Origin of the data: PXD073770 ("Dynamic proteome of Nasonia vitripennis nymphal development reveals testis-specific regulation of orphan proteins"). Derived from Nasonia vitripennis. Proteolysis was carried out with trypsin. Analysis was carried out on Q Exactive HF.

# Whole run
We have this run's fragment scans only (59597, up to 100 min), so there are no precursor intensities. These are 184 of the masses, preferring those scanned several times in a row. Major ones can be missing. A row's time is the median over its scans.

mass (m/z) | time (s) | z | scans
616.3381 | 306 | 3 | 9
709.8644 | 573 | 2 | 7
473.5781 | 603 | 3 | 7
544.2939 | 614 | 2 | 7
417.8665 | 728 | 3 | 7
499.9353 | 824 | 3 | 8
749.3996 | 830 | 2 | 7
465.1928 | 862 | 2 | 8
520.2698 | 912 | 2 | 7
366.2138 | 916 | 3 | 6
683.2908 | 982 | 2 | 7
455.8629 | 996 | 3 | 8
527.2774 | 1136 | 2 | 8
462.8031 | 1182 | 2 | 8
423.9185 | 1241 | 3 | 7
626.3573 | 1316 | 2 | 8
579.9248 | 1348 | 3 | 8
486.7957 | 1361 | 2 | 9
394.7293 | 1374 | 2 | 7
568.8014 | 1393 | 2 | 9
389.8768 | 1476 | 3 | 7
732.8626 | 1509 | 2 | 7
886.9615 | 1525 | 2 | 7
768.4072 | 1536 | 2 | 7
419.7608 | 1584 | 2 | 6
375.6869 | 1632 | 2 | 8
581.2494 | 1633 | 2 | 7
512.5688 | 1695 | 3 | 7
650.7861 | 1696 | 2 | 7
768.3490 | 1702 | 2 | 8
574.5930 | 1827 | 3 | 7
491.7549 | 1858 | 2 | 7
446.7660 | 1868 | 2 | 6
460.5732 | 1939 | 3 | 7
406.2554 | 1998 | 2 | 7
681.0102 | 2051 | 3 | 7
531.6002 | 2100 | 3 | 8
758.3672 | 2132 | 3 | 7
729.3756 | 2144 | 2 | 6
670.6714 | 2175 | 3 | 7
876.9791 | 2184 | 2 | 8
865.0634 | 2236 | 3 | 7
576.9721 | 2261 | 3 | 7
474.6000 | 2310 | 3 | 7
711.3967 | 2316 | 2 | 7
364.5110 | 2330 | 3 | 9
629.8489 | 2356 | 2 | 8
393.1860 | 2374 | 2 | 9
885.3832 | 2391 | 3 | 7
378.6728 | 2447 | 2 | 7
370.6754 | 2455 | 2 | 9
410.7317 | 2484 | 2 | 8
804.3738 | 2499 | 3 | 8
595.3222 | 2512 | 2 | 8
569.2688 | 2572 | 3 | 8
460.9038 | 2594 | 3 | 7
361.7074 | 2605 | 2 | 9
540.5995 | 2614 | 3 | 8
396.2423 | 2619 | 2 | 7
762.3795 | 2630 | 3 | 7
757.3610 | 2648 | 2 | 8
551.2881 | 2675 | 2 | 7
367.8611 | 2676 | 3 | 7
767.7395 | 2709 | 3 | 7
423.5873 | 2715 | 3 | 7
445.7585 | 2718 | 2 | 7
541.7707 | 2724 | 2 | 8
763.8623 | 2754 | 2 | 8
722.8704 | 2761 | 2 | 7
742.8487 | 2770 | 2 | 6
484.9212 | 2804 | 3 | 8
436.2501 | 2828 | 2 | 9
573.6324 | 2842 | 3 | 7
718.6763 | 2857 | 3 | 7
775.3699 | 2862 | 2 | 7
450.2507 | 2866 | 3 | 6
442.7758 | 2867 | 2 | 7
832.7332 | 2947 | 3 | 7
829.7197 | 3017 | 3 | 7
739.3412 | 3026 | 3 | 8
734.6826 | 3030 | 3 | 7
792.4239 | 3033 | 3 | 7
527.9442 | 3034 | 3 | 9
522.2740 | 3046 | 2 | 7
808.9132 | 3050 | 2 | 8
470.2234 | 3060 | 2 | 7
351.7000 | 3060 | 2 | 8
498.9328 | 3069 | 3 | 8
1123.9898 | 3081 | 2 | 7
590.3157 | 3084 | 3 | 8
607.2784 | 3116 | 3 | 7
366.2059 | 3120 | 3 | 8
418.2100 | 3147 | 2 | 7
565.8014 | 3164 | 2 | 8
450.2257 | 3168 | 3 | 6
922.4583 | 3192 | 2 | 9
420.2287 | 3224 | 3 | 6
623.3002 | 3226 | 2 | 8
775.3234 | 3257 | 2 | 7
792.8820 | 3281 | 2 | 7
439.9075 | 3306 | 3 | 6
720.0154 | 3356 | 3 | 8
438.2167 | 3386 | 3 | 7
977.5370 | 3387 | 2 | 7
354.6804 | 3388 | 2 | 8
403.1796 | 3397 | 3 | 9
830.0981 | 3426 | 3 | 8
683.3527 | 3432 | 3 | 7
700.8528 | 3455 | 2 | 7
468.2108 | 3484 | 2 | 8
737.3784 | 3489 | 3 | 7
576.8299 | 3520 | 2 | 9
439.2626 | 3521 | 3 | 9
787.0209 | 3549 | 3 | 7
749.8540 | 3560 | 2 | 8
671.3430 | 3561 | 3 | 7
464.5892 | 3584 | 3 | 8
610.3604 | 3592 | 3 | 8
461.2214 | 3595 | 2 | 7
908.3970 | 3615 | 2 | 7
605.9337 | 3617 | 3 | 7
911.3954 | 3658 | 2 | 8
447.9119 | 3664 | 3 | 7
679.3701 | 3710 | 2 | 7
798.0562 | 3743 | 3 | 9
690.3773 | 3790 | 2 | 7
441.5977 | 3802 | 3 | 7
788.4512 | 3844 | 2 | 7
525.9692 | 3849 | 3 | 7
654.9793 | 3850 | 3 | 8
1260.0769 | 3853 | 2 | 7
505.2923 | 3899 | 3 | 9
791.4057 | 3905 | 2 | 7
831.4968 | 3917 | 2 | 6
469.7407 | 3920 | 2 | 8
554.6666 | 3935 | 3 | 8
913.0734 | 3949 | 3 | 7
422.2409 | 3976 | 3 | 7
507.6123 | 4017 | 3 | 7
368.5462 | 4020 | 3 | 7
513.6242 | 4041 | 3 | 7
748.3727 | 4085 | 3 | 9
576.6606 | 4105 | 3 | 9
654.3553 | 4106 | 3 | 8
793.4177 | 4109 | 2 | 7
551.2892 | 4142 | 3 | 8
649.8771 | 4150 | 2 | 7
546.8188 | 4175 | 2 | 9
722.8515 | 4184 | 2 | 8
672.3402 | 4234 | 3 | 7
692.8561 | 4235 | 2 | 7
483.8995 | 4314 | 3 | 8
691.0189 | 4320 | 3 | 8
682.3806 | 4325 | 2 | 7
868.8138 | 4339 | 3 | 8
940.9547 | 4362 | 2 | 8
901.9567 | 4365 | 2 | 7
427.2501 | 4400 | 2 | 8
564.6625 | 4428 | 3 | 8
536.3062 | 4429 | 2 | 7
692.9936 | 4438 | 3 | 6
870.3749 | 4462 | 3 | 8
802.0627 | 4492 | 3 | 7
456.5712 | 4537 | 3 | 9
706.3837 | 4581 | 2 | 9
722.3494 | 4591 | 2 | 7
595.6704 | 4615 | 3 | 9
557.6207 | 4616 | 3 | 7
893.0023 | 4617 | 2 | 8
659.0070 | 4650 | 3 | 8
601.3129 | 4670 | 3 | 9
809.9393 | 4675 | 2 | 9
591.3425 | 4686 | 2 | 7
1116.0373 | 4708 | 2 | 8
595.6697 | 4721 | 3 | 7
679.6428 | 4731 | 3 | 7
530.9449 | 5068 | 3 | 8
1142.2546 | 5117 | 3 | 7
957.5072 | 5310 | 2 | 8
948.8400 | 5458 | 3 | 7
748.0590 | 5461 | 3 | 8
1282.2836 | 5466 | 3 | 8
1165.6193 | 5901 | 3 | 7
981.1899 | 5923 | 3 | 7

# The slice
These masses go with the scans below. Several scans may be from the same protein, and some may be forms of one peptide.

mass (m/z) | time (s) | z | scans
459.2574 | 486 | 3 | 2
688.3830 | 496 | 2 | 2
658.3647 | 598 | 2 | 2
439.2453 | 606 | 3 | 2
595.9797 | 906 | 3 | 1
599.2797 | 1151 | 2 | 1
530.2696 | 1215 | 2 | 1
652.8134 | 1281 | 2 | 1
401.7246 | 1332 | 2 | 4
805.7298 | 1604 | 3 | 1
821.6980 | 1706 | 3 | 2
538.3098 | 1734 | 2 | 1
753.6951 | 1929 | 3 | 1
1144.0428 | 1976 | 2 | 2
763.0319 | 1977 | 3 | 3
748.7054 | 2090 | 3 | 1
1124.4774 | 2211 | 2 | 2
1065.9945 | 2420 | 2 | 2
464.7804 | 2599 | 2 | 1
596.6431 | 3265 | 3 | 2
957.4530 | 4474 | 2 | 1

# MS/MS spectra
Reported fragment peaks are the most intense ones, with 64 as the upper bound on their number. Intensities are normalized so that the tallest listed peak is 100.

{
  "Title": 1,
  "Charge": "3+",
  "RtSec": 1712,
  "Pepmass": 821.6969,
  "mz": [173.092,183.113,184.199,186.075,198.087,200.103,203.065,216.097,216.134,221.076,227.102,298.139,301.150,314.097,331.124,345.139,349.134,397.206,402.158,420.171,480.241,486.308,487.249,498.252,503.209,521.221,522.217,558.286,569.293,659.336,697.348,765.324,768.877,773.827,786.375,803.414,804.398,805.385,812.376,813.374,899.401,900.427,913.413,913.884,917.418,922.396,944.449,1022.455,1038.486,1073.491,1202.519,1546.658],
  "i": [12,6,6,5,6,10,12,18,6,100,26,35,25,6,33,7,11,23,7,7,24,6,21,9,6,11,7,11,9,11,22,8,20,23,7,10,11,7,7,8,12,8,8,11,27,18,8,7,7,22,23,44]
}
Peak identities: 173.092: internal-AT, 198.087: internal-TN-18, 200.103: internal-AQ, 203.065: y2-18, 216.097: internal-TN, 216.134: b2, 221.076: y2, 227.102: internal-EP, 298.139: internal-PEA, 301.150: internal-TAQ, 331.124: y3-18, 345.139: internal-ETN, 349.134: y3, 397.206: internal-PEAV, 402.158: y4-18, 420.171: y4, 487.249: b5, 498.252: internal-PEAVT, 503.209: y5-18, 521.221: y5, 558.286: b6, 569.293: internal-PEAVTA, 659.336: b7, 765.324: b15-17^2, 773.827: b15^2, 812.376: b9-18, 813.374: b9-17, 899.401: y9-18, 913.884: b18-17^2, 917.418: y9, 922.396: b18^2, 944.449: b10, 1022.455: b20^2, 1073.491: b11, 1202.519: b12, 1546.658: b15
Candidate sequences:
  SKAAEATNGNEETNEPEAVTAQSD | almost certain, 99%
Protein: Uncharacterized protein (100117084, A0A7M7QRM4)

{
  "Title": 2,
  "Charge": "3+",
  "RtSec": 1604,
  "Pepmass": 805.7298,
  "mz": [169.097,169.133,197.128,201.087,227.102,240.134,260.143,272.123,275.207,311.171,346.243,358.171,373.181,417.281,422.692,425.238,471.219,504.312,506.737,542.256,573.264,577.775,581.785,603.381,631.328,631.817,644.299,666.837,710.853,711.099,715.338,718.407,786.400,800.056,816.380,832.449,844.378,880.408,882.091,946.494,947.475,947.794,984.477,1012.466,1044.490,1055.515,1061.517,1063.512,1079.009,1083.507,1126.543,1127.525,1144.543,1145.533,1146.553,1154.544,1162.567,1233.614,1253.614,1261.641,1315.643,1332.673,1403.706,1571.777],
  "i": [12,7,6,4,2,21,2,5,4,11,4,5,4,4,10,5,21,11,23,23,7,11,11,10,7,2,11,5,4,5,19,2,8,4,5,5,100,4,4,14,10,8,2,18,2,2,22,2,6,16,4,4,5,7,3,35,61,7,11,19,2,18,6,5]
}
Peak identities: 169.097: internal-PA, 201.087: internal-AE, 227.102: internal-EP, 240.134: internal-PAA, 272.123: internal-AEA, 275.207: y2, 311.171: internal-PAAA, 346.243: y3, 358.171: b7^2, 373.181: b3, 417.281: y4, 422.692: b8^2, 471.219: b9^2, 504.312: y5, 506.737: b10^2, 542.256: b11^2, 573.264: b5, 577.775: b12^2, 581.785: y11^2, 603.381: y6, 631.328: y12^2, 644.299: b6, 666.837: y13^2, 715.338: b7, 718.407: y7, 786.400: y16^2, 800.056: parent-17^3, 816.380: a8, 832.449: y8, 844.378: b8, 946.494: y9, 984.477: a10, 1012.466: b10, 1044.490: y10-17, 1055.515: a11, 1061.517: y10, 1083.507: b11, 1126.543: a12, 1145.533: y11-17, 1154.544: b12, 1162.567: y11, 1253.614: b13, 1261.641: y12, 1315.643: y13-17, 1332.673: y13, 1403.706: y14
Candidate sequences:
  RTDAEAAEPAAAVTDNNDVSAAKK | almost certain, 99%
Protein: Uncharacterized protein (100117084, A0A7M7QRM4)

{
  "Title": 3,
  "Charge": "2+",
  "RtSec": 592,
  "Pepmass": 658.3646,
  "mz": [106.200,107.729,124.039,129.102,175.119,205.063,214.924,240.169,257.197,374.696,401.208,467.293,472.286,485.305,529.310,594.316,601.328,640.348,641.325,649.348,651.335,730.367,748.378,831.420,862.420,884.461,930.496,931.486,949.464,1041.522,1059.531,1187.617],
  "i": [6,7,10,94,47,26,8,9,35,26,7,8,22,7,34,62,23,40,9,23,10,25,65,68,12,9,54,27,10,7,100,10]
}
Peak identities: 175.119: y1, 240.169: b2-17, 257.197: b2, 467.293: b4-18, 472.286: y4, 485.305: b4, 594.316: y10^2, 601.328: y5, 649.348: parent-18^2, 730.367: y6, 831.420: y7, 930.496: y8, 1041.522: y9-18, 1059.531: y9, 1187.617: y10
Candidate sequences:
  KKEVTEEPVTR | almost certain, 99%
Protein: Uncharacterized protein (100117084, A0A7M7QRM4)

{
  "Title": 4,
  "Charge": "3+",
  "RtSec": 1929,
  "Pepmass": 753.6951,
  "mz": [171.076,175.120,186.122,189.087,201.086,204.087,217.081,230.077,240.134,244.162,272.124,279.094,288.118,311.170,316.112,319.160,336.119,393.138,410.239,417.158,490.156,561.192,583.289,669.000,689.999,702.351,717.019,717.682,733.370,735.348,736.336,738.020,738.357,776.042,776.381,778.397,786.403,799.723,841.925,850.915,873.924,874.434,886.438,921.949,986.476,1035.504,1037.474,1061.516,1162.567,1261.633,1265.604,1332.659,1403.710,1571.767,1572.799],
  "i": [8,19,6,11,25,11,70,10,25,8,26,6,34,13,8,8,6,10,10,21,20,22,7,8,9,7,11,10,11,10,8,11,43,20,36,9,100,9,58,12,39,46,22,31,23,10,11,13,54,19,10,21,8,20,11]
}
Against scan 2, this peptide measures about 156.10 Da lighter. Recurring here: that scan's y10, y11, y12, y13, y14 and y16^2. Shifted by that mass: scan 2's b3 to 217.081 (b2 here), b5 to 417.158 (b4 here).
Peak identities: 189.087: a2, 201.086: internal-AE, 217.081: b2, 230.077: internal-DN, 240.134: internal-PAA, 272.124: internal-AEA, 288.118: b3, 311.170: internal-PAAA, 316.112: internal-DAE, 410.239: internal-PAAAV, 417.158: b4, 702.351: y14^2, 786.403: y16^2, 841.925: y17-18^2, 850.915: y17^2, 886.438: y18^2, 921.949: y19^2, 986.476: y20^2, 1061.516: y10, 1162.567: y11, 1261.633: y12, 1332.659: y13, 1403.710: y14, 1571.767: y16
Candidate sequences:
  TDAEAAEPAAAVTDNNDVSAAKK | almost certain, 99%
Protein: Uncharacterized protein (100117084, A0A7M7QRM4)

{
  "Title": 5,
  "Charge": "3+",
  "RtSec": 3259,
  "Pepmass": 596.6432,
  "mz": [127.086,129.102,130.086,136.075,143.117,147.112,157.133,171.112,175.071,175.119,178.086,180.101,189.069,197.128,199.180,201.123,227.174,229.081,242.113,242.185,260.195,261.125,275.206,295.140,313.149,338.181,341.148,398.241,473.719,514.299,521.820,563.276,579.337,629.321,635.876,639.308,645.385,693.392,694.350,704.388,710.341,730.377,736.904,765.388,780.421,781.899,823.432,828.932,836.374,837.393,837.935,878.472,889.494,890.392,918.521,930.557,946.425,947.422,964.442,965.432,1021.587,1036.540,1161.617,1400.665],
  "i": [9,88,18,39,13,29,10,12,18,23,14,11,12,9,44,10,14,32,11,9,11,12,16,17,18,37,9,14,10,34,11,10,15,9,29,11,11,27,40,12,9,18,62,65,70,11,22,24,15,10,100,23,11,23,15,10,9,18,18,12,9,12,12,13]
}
Peak identities: 129.102: y1-18, 130.086: y1-17, 147.112: y1, 229.081: b2, 275.206: y2, 521.820: y8^2, 579.337: y9^2, 635.876: y10^2, 645.385: y5, 693.392: y11^2, 736.904: y12^2, 780.421: y13^2, 828.932: y14-18^2, 837.935: y14^2
Candidate sequences:
  [Acetyl]-ADSSDLDRQIEQLKK | almost certain, 99%
Protein: Serine/threonine-protein phosphatase (100116897, A0A7M7G7D9)

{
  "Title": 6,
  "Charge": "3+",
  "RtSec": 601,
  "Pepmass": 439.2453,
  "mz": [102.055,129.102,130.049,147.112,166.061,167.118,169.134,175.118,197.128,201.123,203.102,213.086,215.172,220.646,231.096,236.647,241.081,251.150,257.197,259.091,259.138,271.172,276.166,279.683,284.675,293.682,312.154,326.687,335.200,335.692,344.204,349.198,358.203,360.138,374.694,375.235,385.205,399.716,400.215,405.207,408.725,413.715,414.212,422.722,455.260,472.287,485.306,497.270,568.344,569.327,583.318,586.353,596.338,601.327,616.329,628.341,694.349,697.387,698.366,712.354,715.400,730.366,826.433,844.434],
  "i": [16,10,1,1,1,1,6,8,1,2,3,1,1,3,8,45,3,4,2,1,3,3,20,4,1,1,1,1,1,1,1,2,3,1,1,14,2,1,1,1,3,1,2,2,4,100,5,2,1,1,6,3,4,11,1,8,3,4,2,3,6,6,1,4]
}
Same neutral mass as scan 3, in a different charge state and at about the same time. The peaks in common include that scan's b2, b4, y1, y4, y5 and y6.
Peak identities: 102.055: imm E, 129.102: b2^2, 169.134: internal-PV-28, 175.118: y1, 197.128: internal-PV, 201.123: internal-VT, 203.102: internal-TE-28, 213.086: internal-TE-18, 231.096: internal-TE, 236.647: y4^2, 241.081: internal-EE-18, 257.197: b2, 259.091: internal-EE, 259.138: y2-17, 276.166: y2, 284.675: b5-18^2, 293.682: b5^2, 349.198: b6-18^2, 358.203: b6^2, 360.138: internal-TEE, 375.235: y3, 413.715: b7-18^2, 414.212: b7-17^2, 422.722: b7^2, 455.260: y4-17, 472.287: y4, 485.306: b4, 568.344: b5-18, 569.327: b5-17, 583.318: y5-18, 586.353: b5, 601.327: y5, 697.387: b6-18, 698.366: b6-17, 712.354: y6-18, 715.400: b6, 730.366: y6, 826.433: b7-18, 844.434: b7
Candidate sequences:
  KKEVTEEPVTR | almost certain, 99%
Protein: Uncharacterized protein (100117084, A0A7M7QRM4)

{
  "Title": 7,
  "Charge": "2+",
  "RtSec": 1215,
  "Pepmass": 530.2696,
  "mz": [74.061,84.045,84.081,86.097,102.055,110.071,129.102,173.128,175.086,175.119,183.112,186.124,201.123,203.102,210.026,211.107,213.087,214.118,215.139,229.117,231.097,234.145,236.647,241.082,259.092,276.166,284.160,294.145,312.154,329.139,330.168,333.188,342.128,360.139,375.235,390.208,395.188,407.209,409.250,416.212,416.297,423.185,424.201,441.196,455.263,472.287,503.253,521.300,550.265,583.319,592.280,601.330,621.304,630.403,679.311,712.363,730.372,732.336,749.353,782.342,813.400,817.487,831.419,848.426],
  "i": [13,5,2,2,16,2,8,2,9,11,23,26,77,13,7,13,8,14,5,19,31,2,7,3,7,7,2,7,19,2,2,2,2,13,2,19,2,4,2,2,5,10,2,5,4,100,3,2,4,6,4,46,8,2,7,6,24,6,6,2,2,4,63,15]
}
Against scan 6, the neutral mass is about 256.19 Da lighter. Recurring here: scan 6's y1, y2, y3, y4, y4^2, y5 and y6. Moved by the same mass: that scan's b4 to 229.117 (b2 here), b5 to 330.168 (b3 here).
Peak identities: 74.061: imm T, 84.045: imm E-18, 102.055: a1, 175.119: y1, 201.123: a2, 203.102: internal-TE-28, 211.107: b2-18, 213.087: internal-TE-18, 229.117: b2, 231.097: internal-TE, 236.647: y4^2, 241.082: internal-EE-18, 259.092: internal-EE, 276.166: y2, 312.154: b3-18, 330.168: b3, 342.128: internal-TEE-18, 360.139: internal-TEE, 375.235: y3, 407.209: y7-18^2, 416.212: y7^2, 441.196: b4-18, 455.263: y4-17, 472.287: y4, 583.319: y5-18, 601.330: y5, 712.363: y6-18, 730.372: y6, 813.400: y7-18, 831.419: y7
Candidate sequences:
  EVTEEPVTR | almost certain, 99%
Protein: Uncharacterized protein (100117084, A0A7M7QRM4)

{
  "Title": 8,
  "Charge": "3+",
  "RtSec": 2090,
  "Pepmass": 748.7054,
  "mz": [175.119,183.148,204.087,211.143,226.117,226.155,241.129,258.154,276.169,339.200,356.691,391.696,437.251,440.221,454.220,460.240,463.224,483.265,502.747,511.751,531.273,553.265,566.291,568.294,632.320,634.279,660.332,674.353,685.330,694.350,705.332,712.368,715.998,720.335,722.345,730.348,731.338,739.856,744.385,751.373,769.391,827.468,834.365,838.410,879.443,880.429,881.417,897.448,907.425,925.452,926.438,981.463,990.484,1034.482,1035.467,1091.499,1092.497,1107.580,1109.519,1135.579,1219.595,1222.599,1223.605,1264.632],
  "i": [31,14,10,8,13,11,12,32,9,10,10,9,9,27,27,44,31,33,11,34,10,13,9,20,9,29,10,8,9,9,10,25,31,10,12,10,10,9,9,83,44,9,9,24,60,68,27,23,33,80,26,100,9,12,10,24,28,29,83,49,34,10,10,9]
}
Peak identities: 175.119: y1, 183.148: internal-PI-28, 211.143: internal-PI, 226.117: internal-PQ, 241.129: b2-17, 258.154: b2, 339.200: internal-PIQ, 437.251: y3, 454.220: b9-18^2, 463.224: b9^2, 483.265: b4, 502.747: b10-18^2, 511.751: b10^2, 566.291: y4, 568.294: b11^2, 632.320: b12^2, 660.332: y11^2, 694.350: y5, 751.373: y6, 838.410: b8, 881.417: y16^2, 897.448: a9, 907.425: b9-18, 925.452: b9, 981.463: y8, 1091.499: y9-18, 1092.497: y9-17, 1107.580: a11, 1109.519: y9, 1135.579: b11, 1222.599: y10, 1223.605: y10 iso1
Candidate sequences:
  TRPQPSGNSPIQTEGQEYVR | almost certain, 99%
Protein: Uncharacterized protein (A0A7M7H9V9)

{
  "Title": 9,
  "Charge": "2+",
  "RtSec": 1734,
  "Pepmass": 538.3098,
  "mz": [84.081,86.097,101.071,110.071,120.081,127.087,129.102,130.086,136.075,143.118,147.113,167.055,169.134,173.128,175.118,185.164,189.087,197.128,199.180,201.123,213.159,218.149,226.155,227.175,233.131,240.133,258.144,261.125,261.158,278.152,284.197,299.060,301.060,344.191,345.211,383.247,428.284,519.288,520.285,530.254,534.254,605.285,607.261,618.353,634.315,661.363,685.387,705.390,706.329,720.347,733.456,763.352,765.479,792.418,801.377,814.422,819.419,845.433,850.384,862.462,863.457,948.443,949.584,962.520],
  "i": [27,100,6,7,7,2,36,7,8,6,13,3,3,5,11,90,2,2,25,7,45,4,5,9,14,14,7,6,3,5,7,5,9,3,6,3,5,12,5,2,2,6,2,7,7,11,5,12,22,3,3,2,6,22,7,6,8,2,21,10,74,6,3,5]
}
Peak identities: 86.097: imm L/I, 173.128: internal-VT-28, 175.118: y1, 185.164: a2, 201.123: internal-VT, 213.159: b2, 240.133: internal-VAS-18, 258.144: internal-VAS, 284.197: b3, 344.191: y7-18^2, 519.288: y5, 618.353: y6, 705.390: y7, 792.418: y8, 863.457: y9, 962.520: y10
Candidate sequences:
  LVASSVTAATR | almost certain, 99%
Protein: 3'(2'),5'-bisphosphate nucleotidase 1 (100121277, A0A7M7QXY6)

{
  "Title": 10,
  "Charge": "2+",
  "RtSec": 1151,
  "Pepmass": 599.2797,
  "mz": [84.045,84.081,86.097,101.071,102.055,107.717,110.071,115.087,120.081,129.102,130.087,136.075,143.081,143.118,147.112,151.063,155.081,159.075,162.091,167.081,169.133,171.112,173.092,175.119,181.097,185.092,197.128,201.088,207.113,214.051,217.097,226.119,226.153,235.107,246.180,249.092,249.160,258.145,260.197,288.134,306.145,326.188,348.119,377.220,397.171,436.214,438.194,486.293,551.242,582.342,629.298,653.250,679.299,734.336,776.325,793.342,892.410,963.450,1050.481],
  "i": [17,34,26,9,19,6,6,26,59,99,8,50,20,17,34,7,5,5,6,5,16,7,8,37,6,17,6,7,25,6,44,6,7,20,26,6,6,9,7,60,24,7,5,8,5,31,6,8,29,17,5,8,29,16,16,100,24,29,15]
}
Peak identities: 84.045: imm Q-17, 101.071: imm Q, 120.081: imm F, 143.118: internal-AV-28, 159.075: internal-SA, 171.112: internal-AV, 175.119: y1, 207.113: a2, 217.097: b2-18, 235.107: b2, 258.145: internal-SAV, 288.134: b3-18, 306.145: b3, 397.171: y7^2, 436.214: y4, 438.194: y8-17^2, 551.242: y5, 629.298: b6-18, 679.299: y6, 793.342: y7, 892.410: y8, 963.450: y9, 1050.481: y10
Candidate sequences:
  FSAVNQDSSSR | almost certain, 99%
Protein: Uncharacterized protein (A0A7M7H9V9)

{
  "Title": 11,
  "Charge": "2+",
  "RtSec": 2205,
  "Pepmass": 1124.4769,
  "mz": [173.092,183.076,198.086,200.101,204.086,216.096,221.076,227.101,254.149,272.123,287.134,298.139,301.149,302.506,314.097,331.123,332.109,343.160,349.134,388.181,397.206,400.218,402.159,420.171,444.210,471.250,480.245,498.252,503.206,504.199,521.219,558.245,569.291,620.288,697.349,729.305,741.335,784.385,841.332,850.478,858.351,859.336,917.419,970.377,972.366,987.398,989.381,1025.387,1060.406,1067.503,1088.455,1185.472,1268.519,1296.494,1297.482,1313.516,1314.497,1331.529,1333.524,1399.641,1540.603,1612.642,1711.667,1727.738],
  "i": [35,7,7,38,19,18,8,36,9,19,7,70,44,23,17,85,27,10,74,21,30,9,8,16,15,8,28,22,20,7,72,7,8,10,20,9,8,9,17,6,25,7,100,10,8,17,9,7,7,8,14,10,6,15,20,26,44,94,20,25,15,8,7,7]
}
Relative to scan 1, the neutral mass is about 215.13 Da lighter. The peaks in common include scan 1's y2, y3, y4, y5 and y9. Moved by the same mass: scan 1's b5 to 272.123 (b3 here), b6 to 343.160 (b4 here), b7 to 444.210 (b5 here), b11 to 858.351 (b9 here), b12 to 987.398 (b10 here).
Peak identities: 173.092: internal-AT, 198.086: internal-TN-18, 200.101: internal-AQ, 216.096: internal-TN, 221.076: y2, 227.101: internal-EP, 272.123: b3, 287.134: internal-ATN, 298.139: internal-PEA, 301.149: internal-TAQ, 331.123: y3-18, 332.109: y3-17, 343.160: b4, 349.134: y3, 388.181: internal-TAQS, 397.206: internal-PEAV, 400.218: internal-VTAQ, 402.159: y4-18, 420.171: y4, 444.210: b5, 498.252: internal-PEAVT, 503.206: y5-18, 521.219: y5, 558.245: b6, 569.291: internal-PEAVTA, 620.288: y6, 841.332: b9-17, 858.351: b9, 917.419: y9, 970.377: b10-17, 987.398: b10, 1088.455: b11, 1185.472: b12-17, 1313.516: b13-18, 1314.497: b13-17, 1331.529: b13, 1540.603: b15-17, 1727.738: b17
Candidate sequences:
  AAEATNGNEETNEPEAVTAQSD | almost certain, 99%
Protein: Uncharacterized protein (100117084, A0A7M7QRM4)

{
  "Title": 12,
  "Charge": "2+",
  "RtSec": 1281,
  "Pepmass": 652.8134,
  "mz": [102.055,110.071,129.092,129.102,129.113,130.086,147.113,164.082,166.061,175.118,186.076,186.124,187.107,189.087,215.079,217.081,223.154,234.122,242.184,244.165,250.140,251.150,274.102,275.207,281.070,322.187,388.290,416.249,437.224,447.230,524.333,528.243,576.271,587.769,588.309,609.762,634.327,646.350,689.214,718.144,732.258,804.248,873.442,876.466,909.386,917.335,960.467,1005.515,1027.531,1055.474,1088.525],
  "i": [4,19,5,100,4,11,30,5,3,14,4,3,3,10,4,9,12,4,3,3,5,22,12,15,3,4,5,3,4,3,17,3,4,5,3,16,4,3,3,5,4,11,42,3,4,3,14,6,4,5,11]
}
Peak identities: 102.055: imm E, 129.113: imm R, 175.118: y1, 189.087: a2, 217.081: b2, 274.102: b3, 437.224: y8^2, 447.230: y4, 576.271: y5, 873.442: y8, 960.467: y9, 1088.525: y11
Candidate sequences:
  SEGASPSIESANR | highly likely, 90%
Protein: B-cell lymphoma 9 beta-catenin binding domain-containing protein (A0A7M7QHX1)

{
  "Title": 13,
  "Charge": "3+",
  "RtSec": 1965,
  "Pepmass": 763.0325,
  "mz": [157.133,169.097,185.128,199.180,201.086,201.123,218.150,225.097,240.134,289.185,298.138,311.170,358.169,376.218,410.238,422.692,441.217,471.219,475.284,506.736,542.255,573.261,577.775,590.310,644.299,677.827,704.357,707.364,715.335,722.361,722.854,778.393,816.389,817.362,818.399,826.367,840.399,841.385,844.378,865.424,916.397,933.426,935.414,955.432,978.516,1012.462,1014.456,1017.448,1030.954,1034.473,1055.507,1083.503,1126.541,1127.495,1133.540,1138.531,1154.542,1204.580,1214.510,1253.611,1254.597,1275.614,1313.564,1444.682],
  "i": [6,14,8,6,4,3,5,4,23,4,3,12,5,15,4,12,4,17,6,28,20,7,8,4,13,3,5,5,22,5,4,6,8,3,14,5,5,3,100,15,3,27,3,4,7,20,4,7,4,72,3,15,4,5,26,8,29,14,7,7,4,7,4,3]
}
Relative to scan 2, the neutral mass is about 128.09 Da lighter. The peaks in common include scan 2's b9^2, b10, b10^2, b11, b11^2, b12, b12^2 and b13. Shifted by that mass: scan 2's y3 to 218.150 (y2 here), y4 to 289.185 (y3 here), y5 to 376.218 (y4 here), y6 to 475.284 (y5 here), y7 to 590.310 (y6 here).
Peak identities: 169.097: internal-PA, 201.086: internal-AE, 201.123: y2-17, 218.150: y2, 240.134: internal-PAA, 289.185: y3, 298.138: internal-AEP, 311.170: internal-PAAA, 358.169: b7^2, 376.218: y4, 410.238: internal-PAAAV, 422.692: b8^2, 471.219: b9^2, 475.284: y5, 506.736: b10^2, 542.255: b11^2, 573.261: b5, 577.775: b12^2, 590.310: y6, 644.299: b6, 677.827: b14^2, 704.357: y7, 715.335: b7, 722.361: y15^2, 818.399: y8, 826.367: b8-18, 844.378: b8, 916.397: y9-17, 933.426: y9, 1012.462: b10, 1017.448: y10-17, 1034.473: y10, 1055.507: a11, 1083.503: b11, 1126.541: a12, 1133.540: y11, 1154.542: b12, 1204.580: y12, 1253.611: b13, 1275.614: y13
Candidate sequences:
  RTDAEAAEPAAAVTDNNDVSAAK | almost certain, 99%
Protein: Uncharacterized protein (100117084, A0A7M7QRM4)

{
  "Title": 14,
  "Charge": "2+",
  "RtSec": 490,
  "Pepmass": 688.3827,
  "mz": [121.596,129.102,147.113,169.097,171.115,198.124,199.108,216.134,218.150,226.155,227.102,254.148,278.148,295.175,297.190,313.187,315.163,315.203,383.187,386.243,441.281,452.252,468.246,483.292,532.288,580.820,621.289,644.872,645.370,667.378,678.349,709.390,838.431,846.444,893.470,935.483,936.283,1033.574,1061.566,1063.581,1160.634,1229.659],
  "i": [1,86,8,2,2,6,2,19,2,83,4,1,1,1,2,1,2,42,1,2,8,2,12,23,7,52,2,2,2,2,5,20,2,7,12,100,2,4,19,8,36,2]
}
Peak identities: 129.102: y1-18, 147.113: y1, 169.097: internal-PA, 198.124: b2-18, 199.108: b2-17, 216.134: b2, 218.150: y2, 226.155: internal-KP, 227.102: internal-PE, 295.175: b3-18, 297.190: y3-18, 313.187: b3, 315.203: y3, 386.243: y4, 441.281: b4, 452.252: internal-PKPE, 468.246: y9^2, 483.292: y5, 532.288: y10^2, 580.820: y11^2, 621.289: internal-PEPEPA, 644.872: y12^2, 645.370: y12^2 iso1, 667.378: b6, 678.349: internal-PKPEPE, 709.390: y7, 838.431: y8, 893.470: b8, 935.483: y9, 1033.574: a10, 1061.566: b10, 1063.581: y10, 1160.634: y11, 1229.659: b12
Candidate sequences:
  SKPKPEPEPAPAK | almost certain, 99%
Protein: Uncharacterized protein (100117084, A0A7M7QRM4)

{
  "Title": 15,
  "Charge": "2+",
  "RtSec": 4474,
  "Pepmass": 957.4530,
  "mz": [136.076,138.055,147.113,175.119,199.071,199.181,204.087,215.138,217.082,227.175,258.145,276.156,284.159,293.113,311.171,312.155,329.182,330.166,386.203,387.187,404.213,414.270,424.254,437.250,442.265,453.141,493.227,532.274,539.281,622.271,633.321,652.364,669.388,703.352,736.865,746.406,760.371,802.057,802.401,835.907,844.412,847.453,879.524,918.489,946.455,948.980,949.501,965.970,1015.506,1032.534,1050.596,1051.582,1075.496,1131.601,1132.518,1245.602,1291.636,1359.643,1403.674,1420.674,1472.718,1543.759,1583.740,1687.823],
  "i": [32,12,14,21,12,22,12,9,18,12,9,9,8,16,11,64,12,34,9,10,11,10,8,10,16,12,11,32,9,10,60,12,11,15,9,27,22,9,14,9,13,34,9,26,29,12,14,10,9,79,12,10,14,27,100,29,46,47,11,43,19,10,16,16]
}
Peak identities: none made
Candidate sequences: no confident match
Seems to contain ions of: DTLYEC[Carbamidomethyl]VNATITGAQEK, charge 2, m/z 956.95; its peaks: 147.113: y1, 217.082: b2, 276.156: y2, 330.166: b3, 404.213: y3, 493.227: b4, 532.274: y5, 622.271: b5, 633.321: y6, 746.406: y7, 847.453: y8, 918.489: y9, 1032.534: y10, 1131.601: y11, 1291.636: y12, 1420.674: y13, 1583.740: y14

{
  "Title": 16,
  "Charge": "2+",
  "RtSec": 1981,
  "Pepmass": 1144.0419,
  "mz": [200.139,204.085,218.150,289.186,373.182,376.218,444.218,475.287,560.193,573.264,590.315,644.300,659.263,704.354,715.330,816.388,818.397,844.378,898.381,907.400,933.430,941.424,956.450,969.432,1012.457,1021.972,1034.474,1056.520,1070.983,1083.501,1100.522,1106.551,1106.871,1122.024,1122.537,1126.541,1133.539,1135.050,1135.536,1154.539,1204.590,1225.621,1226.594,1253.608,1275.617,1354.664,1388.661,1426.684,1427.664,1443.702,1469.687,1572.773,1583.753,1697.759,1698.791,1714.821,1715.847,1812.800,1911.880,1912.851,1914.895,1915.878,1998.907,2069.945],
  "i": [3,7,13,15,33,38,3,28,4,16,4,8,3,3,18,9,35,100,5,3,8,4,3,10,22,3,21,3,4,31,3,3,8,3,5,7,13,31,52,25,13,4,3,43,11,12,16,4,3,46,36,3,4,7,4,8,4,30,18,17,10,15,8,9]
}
The same neutral mass as scan 13, at another charge and at about the same time. The peaks in common include that scan's y6, y7, y8, y9, y10, y11, y12 and y13.
Peak identities: 200.139: y2-18, 218.150: y2, 289.186: y3, 373.182: b3, 376.218: y4, 444.218: b4, 475.287: y5, 573.264: b5, 590.315: y6, 644.300: b6, 704.354: y7, 715.330: b7, 816.388: a8, 818.397: y8, 844.378: b8, 898.381: b18-17^2, 933.430: y9, 941.424: b9, 956.450: b19^2, 1012.457: b10, 1034.474: y10, 1070.983: b22^2, 1083.501: b11, 1126.541: a12, 1133.539: y11, 1135.050: parent-18^2, 1135.536: parent-17^2, 1154.539: b12, 1204.590: y12, 1225.621: a13, 1253.608: b13, 1275.617: y13, 1354.664: b14, 1426.684: y15-17, 1443.702: y15, 1469.687: b15, 1572.773: y16, 1583.753: b16, 1697.759: b17, 1714.821: y18, 1812.800: b18, 1911.880: b19, 1914.895: y20, 1998.907: b20, 2069.945: b21
Candidate sequences:
  RTDAEAAEPAAAVTDNNDVSAAK | almost certain, 99%
Protein: Uncharacterized protein (100117084, A0A7M7QRM4)

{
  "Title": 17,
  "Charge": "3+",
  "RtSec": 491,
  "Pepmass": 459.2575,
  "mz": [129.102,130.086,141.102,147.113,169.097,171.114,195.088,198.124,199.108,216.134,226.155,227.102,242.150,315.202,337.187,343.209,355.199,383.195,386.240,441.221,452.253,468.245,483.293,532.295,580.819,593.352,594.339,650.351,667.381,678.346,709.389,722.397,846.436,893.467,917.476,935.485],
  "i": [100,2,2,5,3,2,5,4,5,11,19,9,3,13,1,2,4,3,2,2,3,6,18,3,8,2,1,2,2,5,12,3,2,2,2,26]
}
Same neutral mass as scan 14, at another charge and at about the same time. Shared peaks include scan 14's y3, y4, y5, y7, y9, y9^2, y10^2 and y11^2.
Peak identities: 129.102: y1-18, 130.086: y1-17, 141.102: internal-PA-28, 147.113: y1, 169.097: internal-PA, 198.124: b2-18, 199.108: b2-17, 216.134: b2, 226.155: internal-KP, 227.102: internal-PE, 242.150: y5^2, 315.202: y3, 337.187: internal-PAPA, 355.199: y7^2, 386.240: y4, 452.253: internal-PKPE, 468.245: y9^2, 483.293: y5, 532.295: y10^2, 580.819: y11^2, 650.351: b6-17, 667.381: b6, 678.346: internal-PKPEPE, 709.389: y7, 893.467: b8, 917.476: y9-18, 935.485: y9
Candidate sequences:
  SKPKPEPEPAPAK | almost certain, 99%
Protein: Uncharacterized protein (100117084, A0A7M7QRM4)

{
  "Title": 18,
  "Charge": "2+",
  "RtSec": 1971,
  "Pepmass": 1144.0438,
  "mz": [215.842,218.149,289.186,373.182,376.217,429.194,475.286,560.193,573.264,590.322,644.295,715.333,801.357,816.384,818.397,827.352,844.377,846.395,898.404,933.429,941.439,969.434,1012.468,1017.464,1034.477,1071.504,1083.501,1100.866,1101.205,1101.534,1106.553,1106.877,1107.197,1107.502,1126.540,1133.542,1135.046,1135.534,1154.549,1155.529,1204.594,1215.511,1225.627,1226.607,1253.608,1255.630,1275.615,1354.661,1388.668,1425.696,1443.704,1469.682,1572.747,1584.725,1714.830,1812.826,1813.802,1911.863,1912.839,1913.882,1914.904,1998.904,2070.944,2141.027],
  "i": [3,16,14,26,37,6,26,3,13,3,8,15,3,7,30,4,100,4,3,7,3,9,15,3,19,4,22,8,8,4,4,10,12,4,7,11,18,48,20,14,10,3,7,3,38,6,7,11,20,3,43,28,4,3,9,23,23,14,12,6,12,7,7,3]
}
The same neutral mass as scan 13, in a different charge state and at about the same time. The peaks in common include scan 13's y5, y6, y8, y9, y10, y11, y12 and y13.
Peak identities: 218.149: y2, 289.186: y3, 373.182: b3, 376.217: y4, 475.286: y5, 573.264: b5, 590.322: y6, 644.295: b6, 715.333: b7, 816.384: a8, 818.397: y8, 827.352: b8-17, 844.377: b8, 933.429: y9, 941.439: b9, 1012.468: b10, 1034.477: y10, 1083.501: b11, 1126.540: a12, 1133.542: y11, 1135.046: parent-18^2, 1135.534: parent-17^2, 1154.549: b12, 1204.594: y12, 1253.608: b13, 1275.615: y13, 1354.661: b14, 1425.696: y15-18, 1443.704: y15, 1469.682: b15, 1572.747: y16, 1714.830: y18, 1911.863: b19, 1914.904: y20, 1998.904: b20
Candidate sequences:
  RTDAEAAEPAAAVTDNNDVSAAK | almost certain, 99%
Protein: Uncharacterized protein (100117084, A0A7M7QRM4)

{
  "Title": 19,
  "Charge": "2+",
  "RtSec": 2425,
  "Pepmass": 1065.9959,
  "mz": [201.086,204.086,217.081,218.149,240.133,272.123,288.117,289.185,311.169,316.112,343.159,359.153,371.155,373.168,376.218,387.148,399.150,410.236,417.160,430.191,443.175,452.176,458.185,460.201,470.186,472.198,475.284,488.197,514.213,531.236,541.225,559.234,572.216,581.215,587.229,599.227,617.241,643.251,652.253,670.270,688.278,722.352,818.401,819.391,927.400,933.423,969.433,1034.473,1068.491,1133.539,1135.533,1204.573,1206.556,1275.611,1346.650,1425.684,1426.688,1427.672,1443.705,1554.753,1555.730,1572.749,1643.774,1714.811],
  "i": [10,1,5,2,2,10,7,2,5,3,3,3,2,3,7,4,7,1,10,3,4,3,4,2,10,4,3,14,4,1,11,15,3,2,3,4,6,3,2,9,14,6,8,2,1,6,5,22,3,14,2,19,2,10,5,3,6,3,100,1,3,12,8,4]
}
Relative to scan 4, the neutral mass is about 128.09 Da lighter. The peaks in common include that scan's b2, b3 and b4. Moved by the same mass: scan 4's y10 to 933.423 (y9 here), y11 to 1034.473 (y10 here), y12 to 1133.539 (y11 here), y13 to 1204.573 (y12 here), y14 to 1275.611 (y13 here).
Peak identities: 201.086: internal-AE, 217.081: b2, 218.149: y2, 240.133: internal-PAA, 272.123: internal-AEA, 288.117: b3, 289.185: y3, 311.169: internal-PAAA, 316.112: internal-DAE, 343.159: internal-AEAA, 373.168: internal-DVSA, 376.218: y4, 387.148: internal-DAEA, 399.150: b4-18, 410.236: internal-PAAAV, 417.160: b4, 430.191: internal-VTDN, 460.201: a5, 470.186: b5-18, 475.284: y5, 488.197: b5, 531.236: a6, 541.225: b6-18, 559.234: b6, 670.270: b7-18, 688.278: b7, 722.352: y15^2, 818.401: y8, 927.400: b10, 933.423: y9, 1034.473: y10, 1133.539: y11, 1204.573: y12, 1275.611: y13, 1346.650: y14, 1425.684: y15-18, 1426.688: y15-17, 1443.705: y15, 1555.730: y16-17, 1572.749: y16, 1643.774: y17, 1714.811: y18
Candidate sequences:
  TDAEAAEPAAAVTDNNDVSAAK | almost certain, 99%
Protein: Uncharacterized protein (100117084, A0A7M7QRM4)

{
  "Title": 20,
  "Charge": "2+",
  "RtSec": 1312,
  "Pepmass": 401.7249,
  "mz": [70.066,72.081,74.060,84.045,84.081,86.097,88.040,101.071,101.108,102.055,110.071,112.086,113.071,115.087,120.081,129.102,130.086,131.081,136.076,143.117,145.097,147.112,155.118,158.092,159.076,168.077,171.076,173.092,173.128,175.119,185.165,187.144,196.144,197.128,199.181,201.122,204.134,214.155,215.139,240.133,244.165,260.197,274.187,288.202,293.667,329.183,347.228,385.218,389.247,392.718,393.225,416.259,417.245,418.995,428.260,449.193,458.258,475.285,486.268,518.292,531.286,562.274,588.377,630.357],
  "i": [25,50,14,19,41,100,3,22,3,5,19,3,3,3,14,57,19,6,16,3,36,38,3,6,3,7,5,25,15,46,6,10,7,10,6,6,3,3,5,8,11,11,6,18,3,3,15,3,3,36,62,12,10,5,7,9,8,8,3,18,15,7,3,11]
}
Peak identities: 72.081: imm V, 74.060: a1, 84.045: imm Q-17, 86.097: imm L/I, 88.040: imm D, 101.071: imm Q, 112.086: imm R-17, 145.097: a2, 158.092: y1-17, 173.092: b2, 175.119: y1, 244.165: a3, 392.718: parent-18^2, 416.259: y3, 531.286: y4, 630.357: y5
Candidate sequences:
  TAVDLQR | more likely than not, 70%
  TGINELR | less likely, 25%
Protein: PRKR-interacting protein 1 homolog (A0A7M7G5Q0), if the peptide is right

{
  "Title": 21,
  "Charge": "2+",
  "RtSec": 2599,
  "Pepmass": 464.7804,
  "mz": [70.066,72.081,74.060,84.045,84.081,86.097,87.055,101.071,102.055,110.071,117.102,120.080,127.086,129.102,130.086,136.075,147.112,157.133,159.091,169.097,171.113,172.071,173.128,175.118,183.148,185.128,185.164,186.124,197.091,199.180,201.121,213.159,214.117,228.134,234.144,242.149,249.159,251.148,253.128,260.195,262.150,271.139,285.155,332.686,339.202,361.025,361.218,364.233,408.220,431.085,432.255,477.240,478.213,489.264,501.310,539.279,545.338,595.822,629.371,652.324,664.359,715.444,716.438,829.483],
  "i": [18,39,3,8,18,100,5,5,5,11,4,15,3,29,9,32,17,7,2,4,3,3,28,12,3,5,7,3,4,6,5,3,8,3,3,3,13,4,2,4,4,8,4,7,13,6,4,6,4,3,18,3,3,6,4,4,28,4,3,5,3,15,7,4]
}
Peak identities: 72.081: imm V, 86.097: imm L/I, 87.055: imm N, 157.133: internal-LA-28, 171.113: internal-GL, 172.071: internal-NG, 175.118: y1, 185.128: internal-LA, 186.124: a2, 197.091: b2-17, 214.117: b2, 253.128: b3-18, 262.150: y2, 271.139: b3, 285.155: internal-NGL, 361.218: y3, 432.255: y4, 545.338: y5, 715.444: y7, 829.483: y8
Candidate sequences:
  VNGLLAVSR | almost certain, 99%
Protein: PPM-type phosphatase domain-containing protein (100123349, A0A7M7LMM6)

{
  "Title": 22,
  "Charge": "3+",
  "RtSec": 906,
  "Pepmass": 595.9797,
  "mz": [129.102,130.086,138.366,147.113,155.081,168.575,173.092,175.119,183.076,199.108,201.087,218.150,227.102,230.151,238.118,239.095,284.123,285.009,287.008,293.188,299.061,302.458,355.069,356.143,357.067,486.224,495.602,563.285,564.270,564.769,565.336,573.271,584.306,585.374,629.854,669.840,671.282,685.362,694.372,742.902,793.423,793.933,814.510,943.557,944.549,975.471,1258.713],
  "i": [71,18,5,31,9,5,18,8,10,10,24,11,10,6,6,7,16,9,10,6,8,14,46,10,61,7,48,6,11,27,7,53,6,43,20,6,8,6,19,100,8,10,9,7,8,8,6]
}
Peak identities: 129.102: y1-18, 130.086: y1-17, 147.113: y1, 173.092: a2, 183.076: b2-18, 199.108: internal-TP, 201.087: b2, 227.102: internal-PE, 230.151: internal-TK, 284.123: b3-18, 293.188: y6^2, 356.143: internal-PEE, 495.602: y14^3, 565.336: y11^2, 585.374: y6, 629.854: y12^2, 685.362: y13-18^2, 694.372: y13^2, 742.902: y14^2, 793.423: y15^2, 814.510: y8, 943.557: y9, 1258.713: y12
Candidate sequences:
  EATPEESVETKPAAAKK | almost certain, 99%
Protein: Uncharacterized protein (100117084, A0A7M7QRM4)

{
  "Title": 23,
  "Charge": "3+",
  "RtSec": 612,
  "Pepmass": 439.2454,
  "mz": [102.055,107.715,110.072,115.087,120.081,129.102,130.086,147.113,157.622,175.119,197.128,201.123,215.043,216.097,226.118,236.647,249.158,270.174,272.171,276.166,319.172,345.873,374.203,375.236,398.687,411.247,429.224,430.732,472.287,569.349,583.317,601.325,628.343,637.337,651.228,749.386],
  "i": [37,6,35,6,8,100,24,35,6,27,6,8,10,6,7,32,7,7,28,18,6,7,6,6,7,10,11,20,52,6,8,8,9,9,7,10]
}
Same neutral mass as scan 3, at another charge and at about the same time. Shared peaks include scan 3's y1, y4 and y5.
Peak identities: 102.055: imm E, 129.102: b2^2, 175.119: y1, 197.128: internal-PV, 201.123: internal-VT, 236.647: y4^2, 276.166: y2, 375.236: y3, 472.287: y4, 583.317: y5-18, 601.325: y5
Candidate sequences:
  KKEVTEEPVTR | almost certain, 99%
Protein: Uncharacterized protein (100117084, A0A7M7QRM4)

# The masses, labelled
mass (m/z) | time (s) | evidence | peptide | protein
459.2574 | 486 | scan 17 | SKPKPEPEPAPAK | Uncharacterized protein (A0A7M7QRM4)
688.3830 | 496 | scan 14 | SKPKPEPEPAPAK | Uncharacterized protein (A0A7M7QRM4)
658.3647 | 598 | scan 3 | KKEVTEEPVTR | Uncharacterized protein (A0A7M7QRM4)
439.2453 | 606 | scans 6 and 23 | KKEVTEEPVTR | Uncharacterized protein (A0A7M7QRM4)
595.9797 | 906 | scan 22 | EATPEESVETKPAAAKK | Uncharacterized protein (A0A7M7QRM4)
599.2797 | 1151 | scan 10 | FSAVNQDSSSR | Uncharacterized protein (A0A7M7H9V9)
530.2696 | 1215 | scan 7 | EVTEEPVTR | Uncharacterized protein (A0A7M7QRM4)
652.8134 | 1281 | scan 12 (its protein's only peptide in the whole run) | SEGASPSIESANR | B-cell lymphoma 9 beta-catenin binding domain-containing protein (A0A7M7QHX1) (rests on one peptide)
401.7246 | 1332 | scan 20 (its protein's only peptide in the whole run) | TAVDLQR (uncertain) | PRKR-interacting protein 1 homolog (A0A7M7G5Q0), if the peptide is right (rests on one peptide)
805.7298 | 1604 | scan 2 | RTDAEAAEPAAAVTDNNDVSAAKK | Uncharacterized protein (A0A7M7QRM4)
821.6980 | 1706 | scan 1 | SKAAEATNGNEETNEPEAVTAQSD | Uncharacterized protein (A0A7M7QRM4)
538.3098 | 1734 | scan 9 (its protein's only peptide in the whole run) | LVASSVTAATR | 3'(2'),5'-bisphosphate nucleotidase 1 (A0A7M7QXY6) (rests on one peptide)
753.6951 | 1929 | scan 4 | TDAEAAEPAAAVTDNNDVSAAKK | Uncharacterized protein (A0A7M7QRM4)
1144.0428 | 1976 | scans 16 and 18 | RTDAEAAEPAAAVTDNNDVSAAK | Uncharacterized protein (A0A7M7QRM4)
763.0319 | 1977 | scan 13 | RTDAEAAEPAAAVTDNNDVSAAK | Uncharacterized protein (A0A7M7QRM4)
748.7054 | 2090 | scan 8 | TRPQPSGNSPIQTEGQEYVR | Uncharacterized protein (A0A7M7H9V9)
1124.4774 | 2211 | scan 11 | AAEATNGNEETNEPEAVTAQSD | Uncharacterized protein (A0A7M7QRM4)
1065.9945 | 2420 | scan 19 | TDAEAAEPAAAVTDNNDVSAAK | Uncharacterized protein (A0A7M7QRM4)
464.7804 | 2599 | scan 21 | VNGLLAVSR | PPM-type phosphatase domain-containing protein (A0A7M7LMM6)
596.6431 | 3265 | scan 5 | [Acetyl]-ADSSDLDRQIEQLKK | Serine/threonine-protein phosphatase (A0A7M7G7D9)
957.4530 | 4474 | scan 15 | unassigned | -

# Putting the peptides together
- Scans 1, 2, 3, 4, 6, 7, 11, 13, 14, 16, 17, 18, 19, 22 and 23: 10 peptides of Uncharacterized protein (100117084, A0A7M7QRM4). These scans cover residues 9-32, 34-44, 54-66, 216-232 and 248-271 of its 271 residues.
- Scans 8 and 10: 2 peptides of Uncharacterized protein (A0A7M7H9V9). These scans cover residues 1353-1363 and 1374-1393 of its 2166 residues.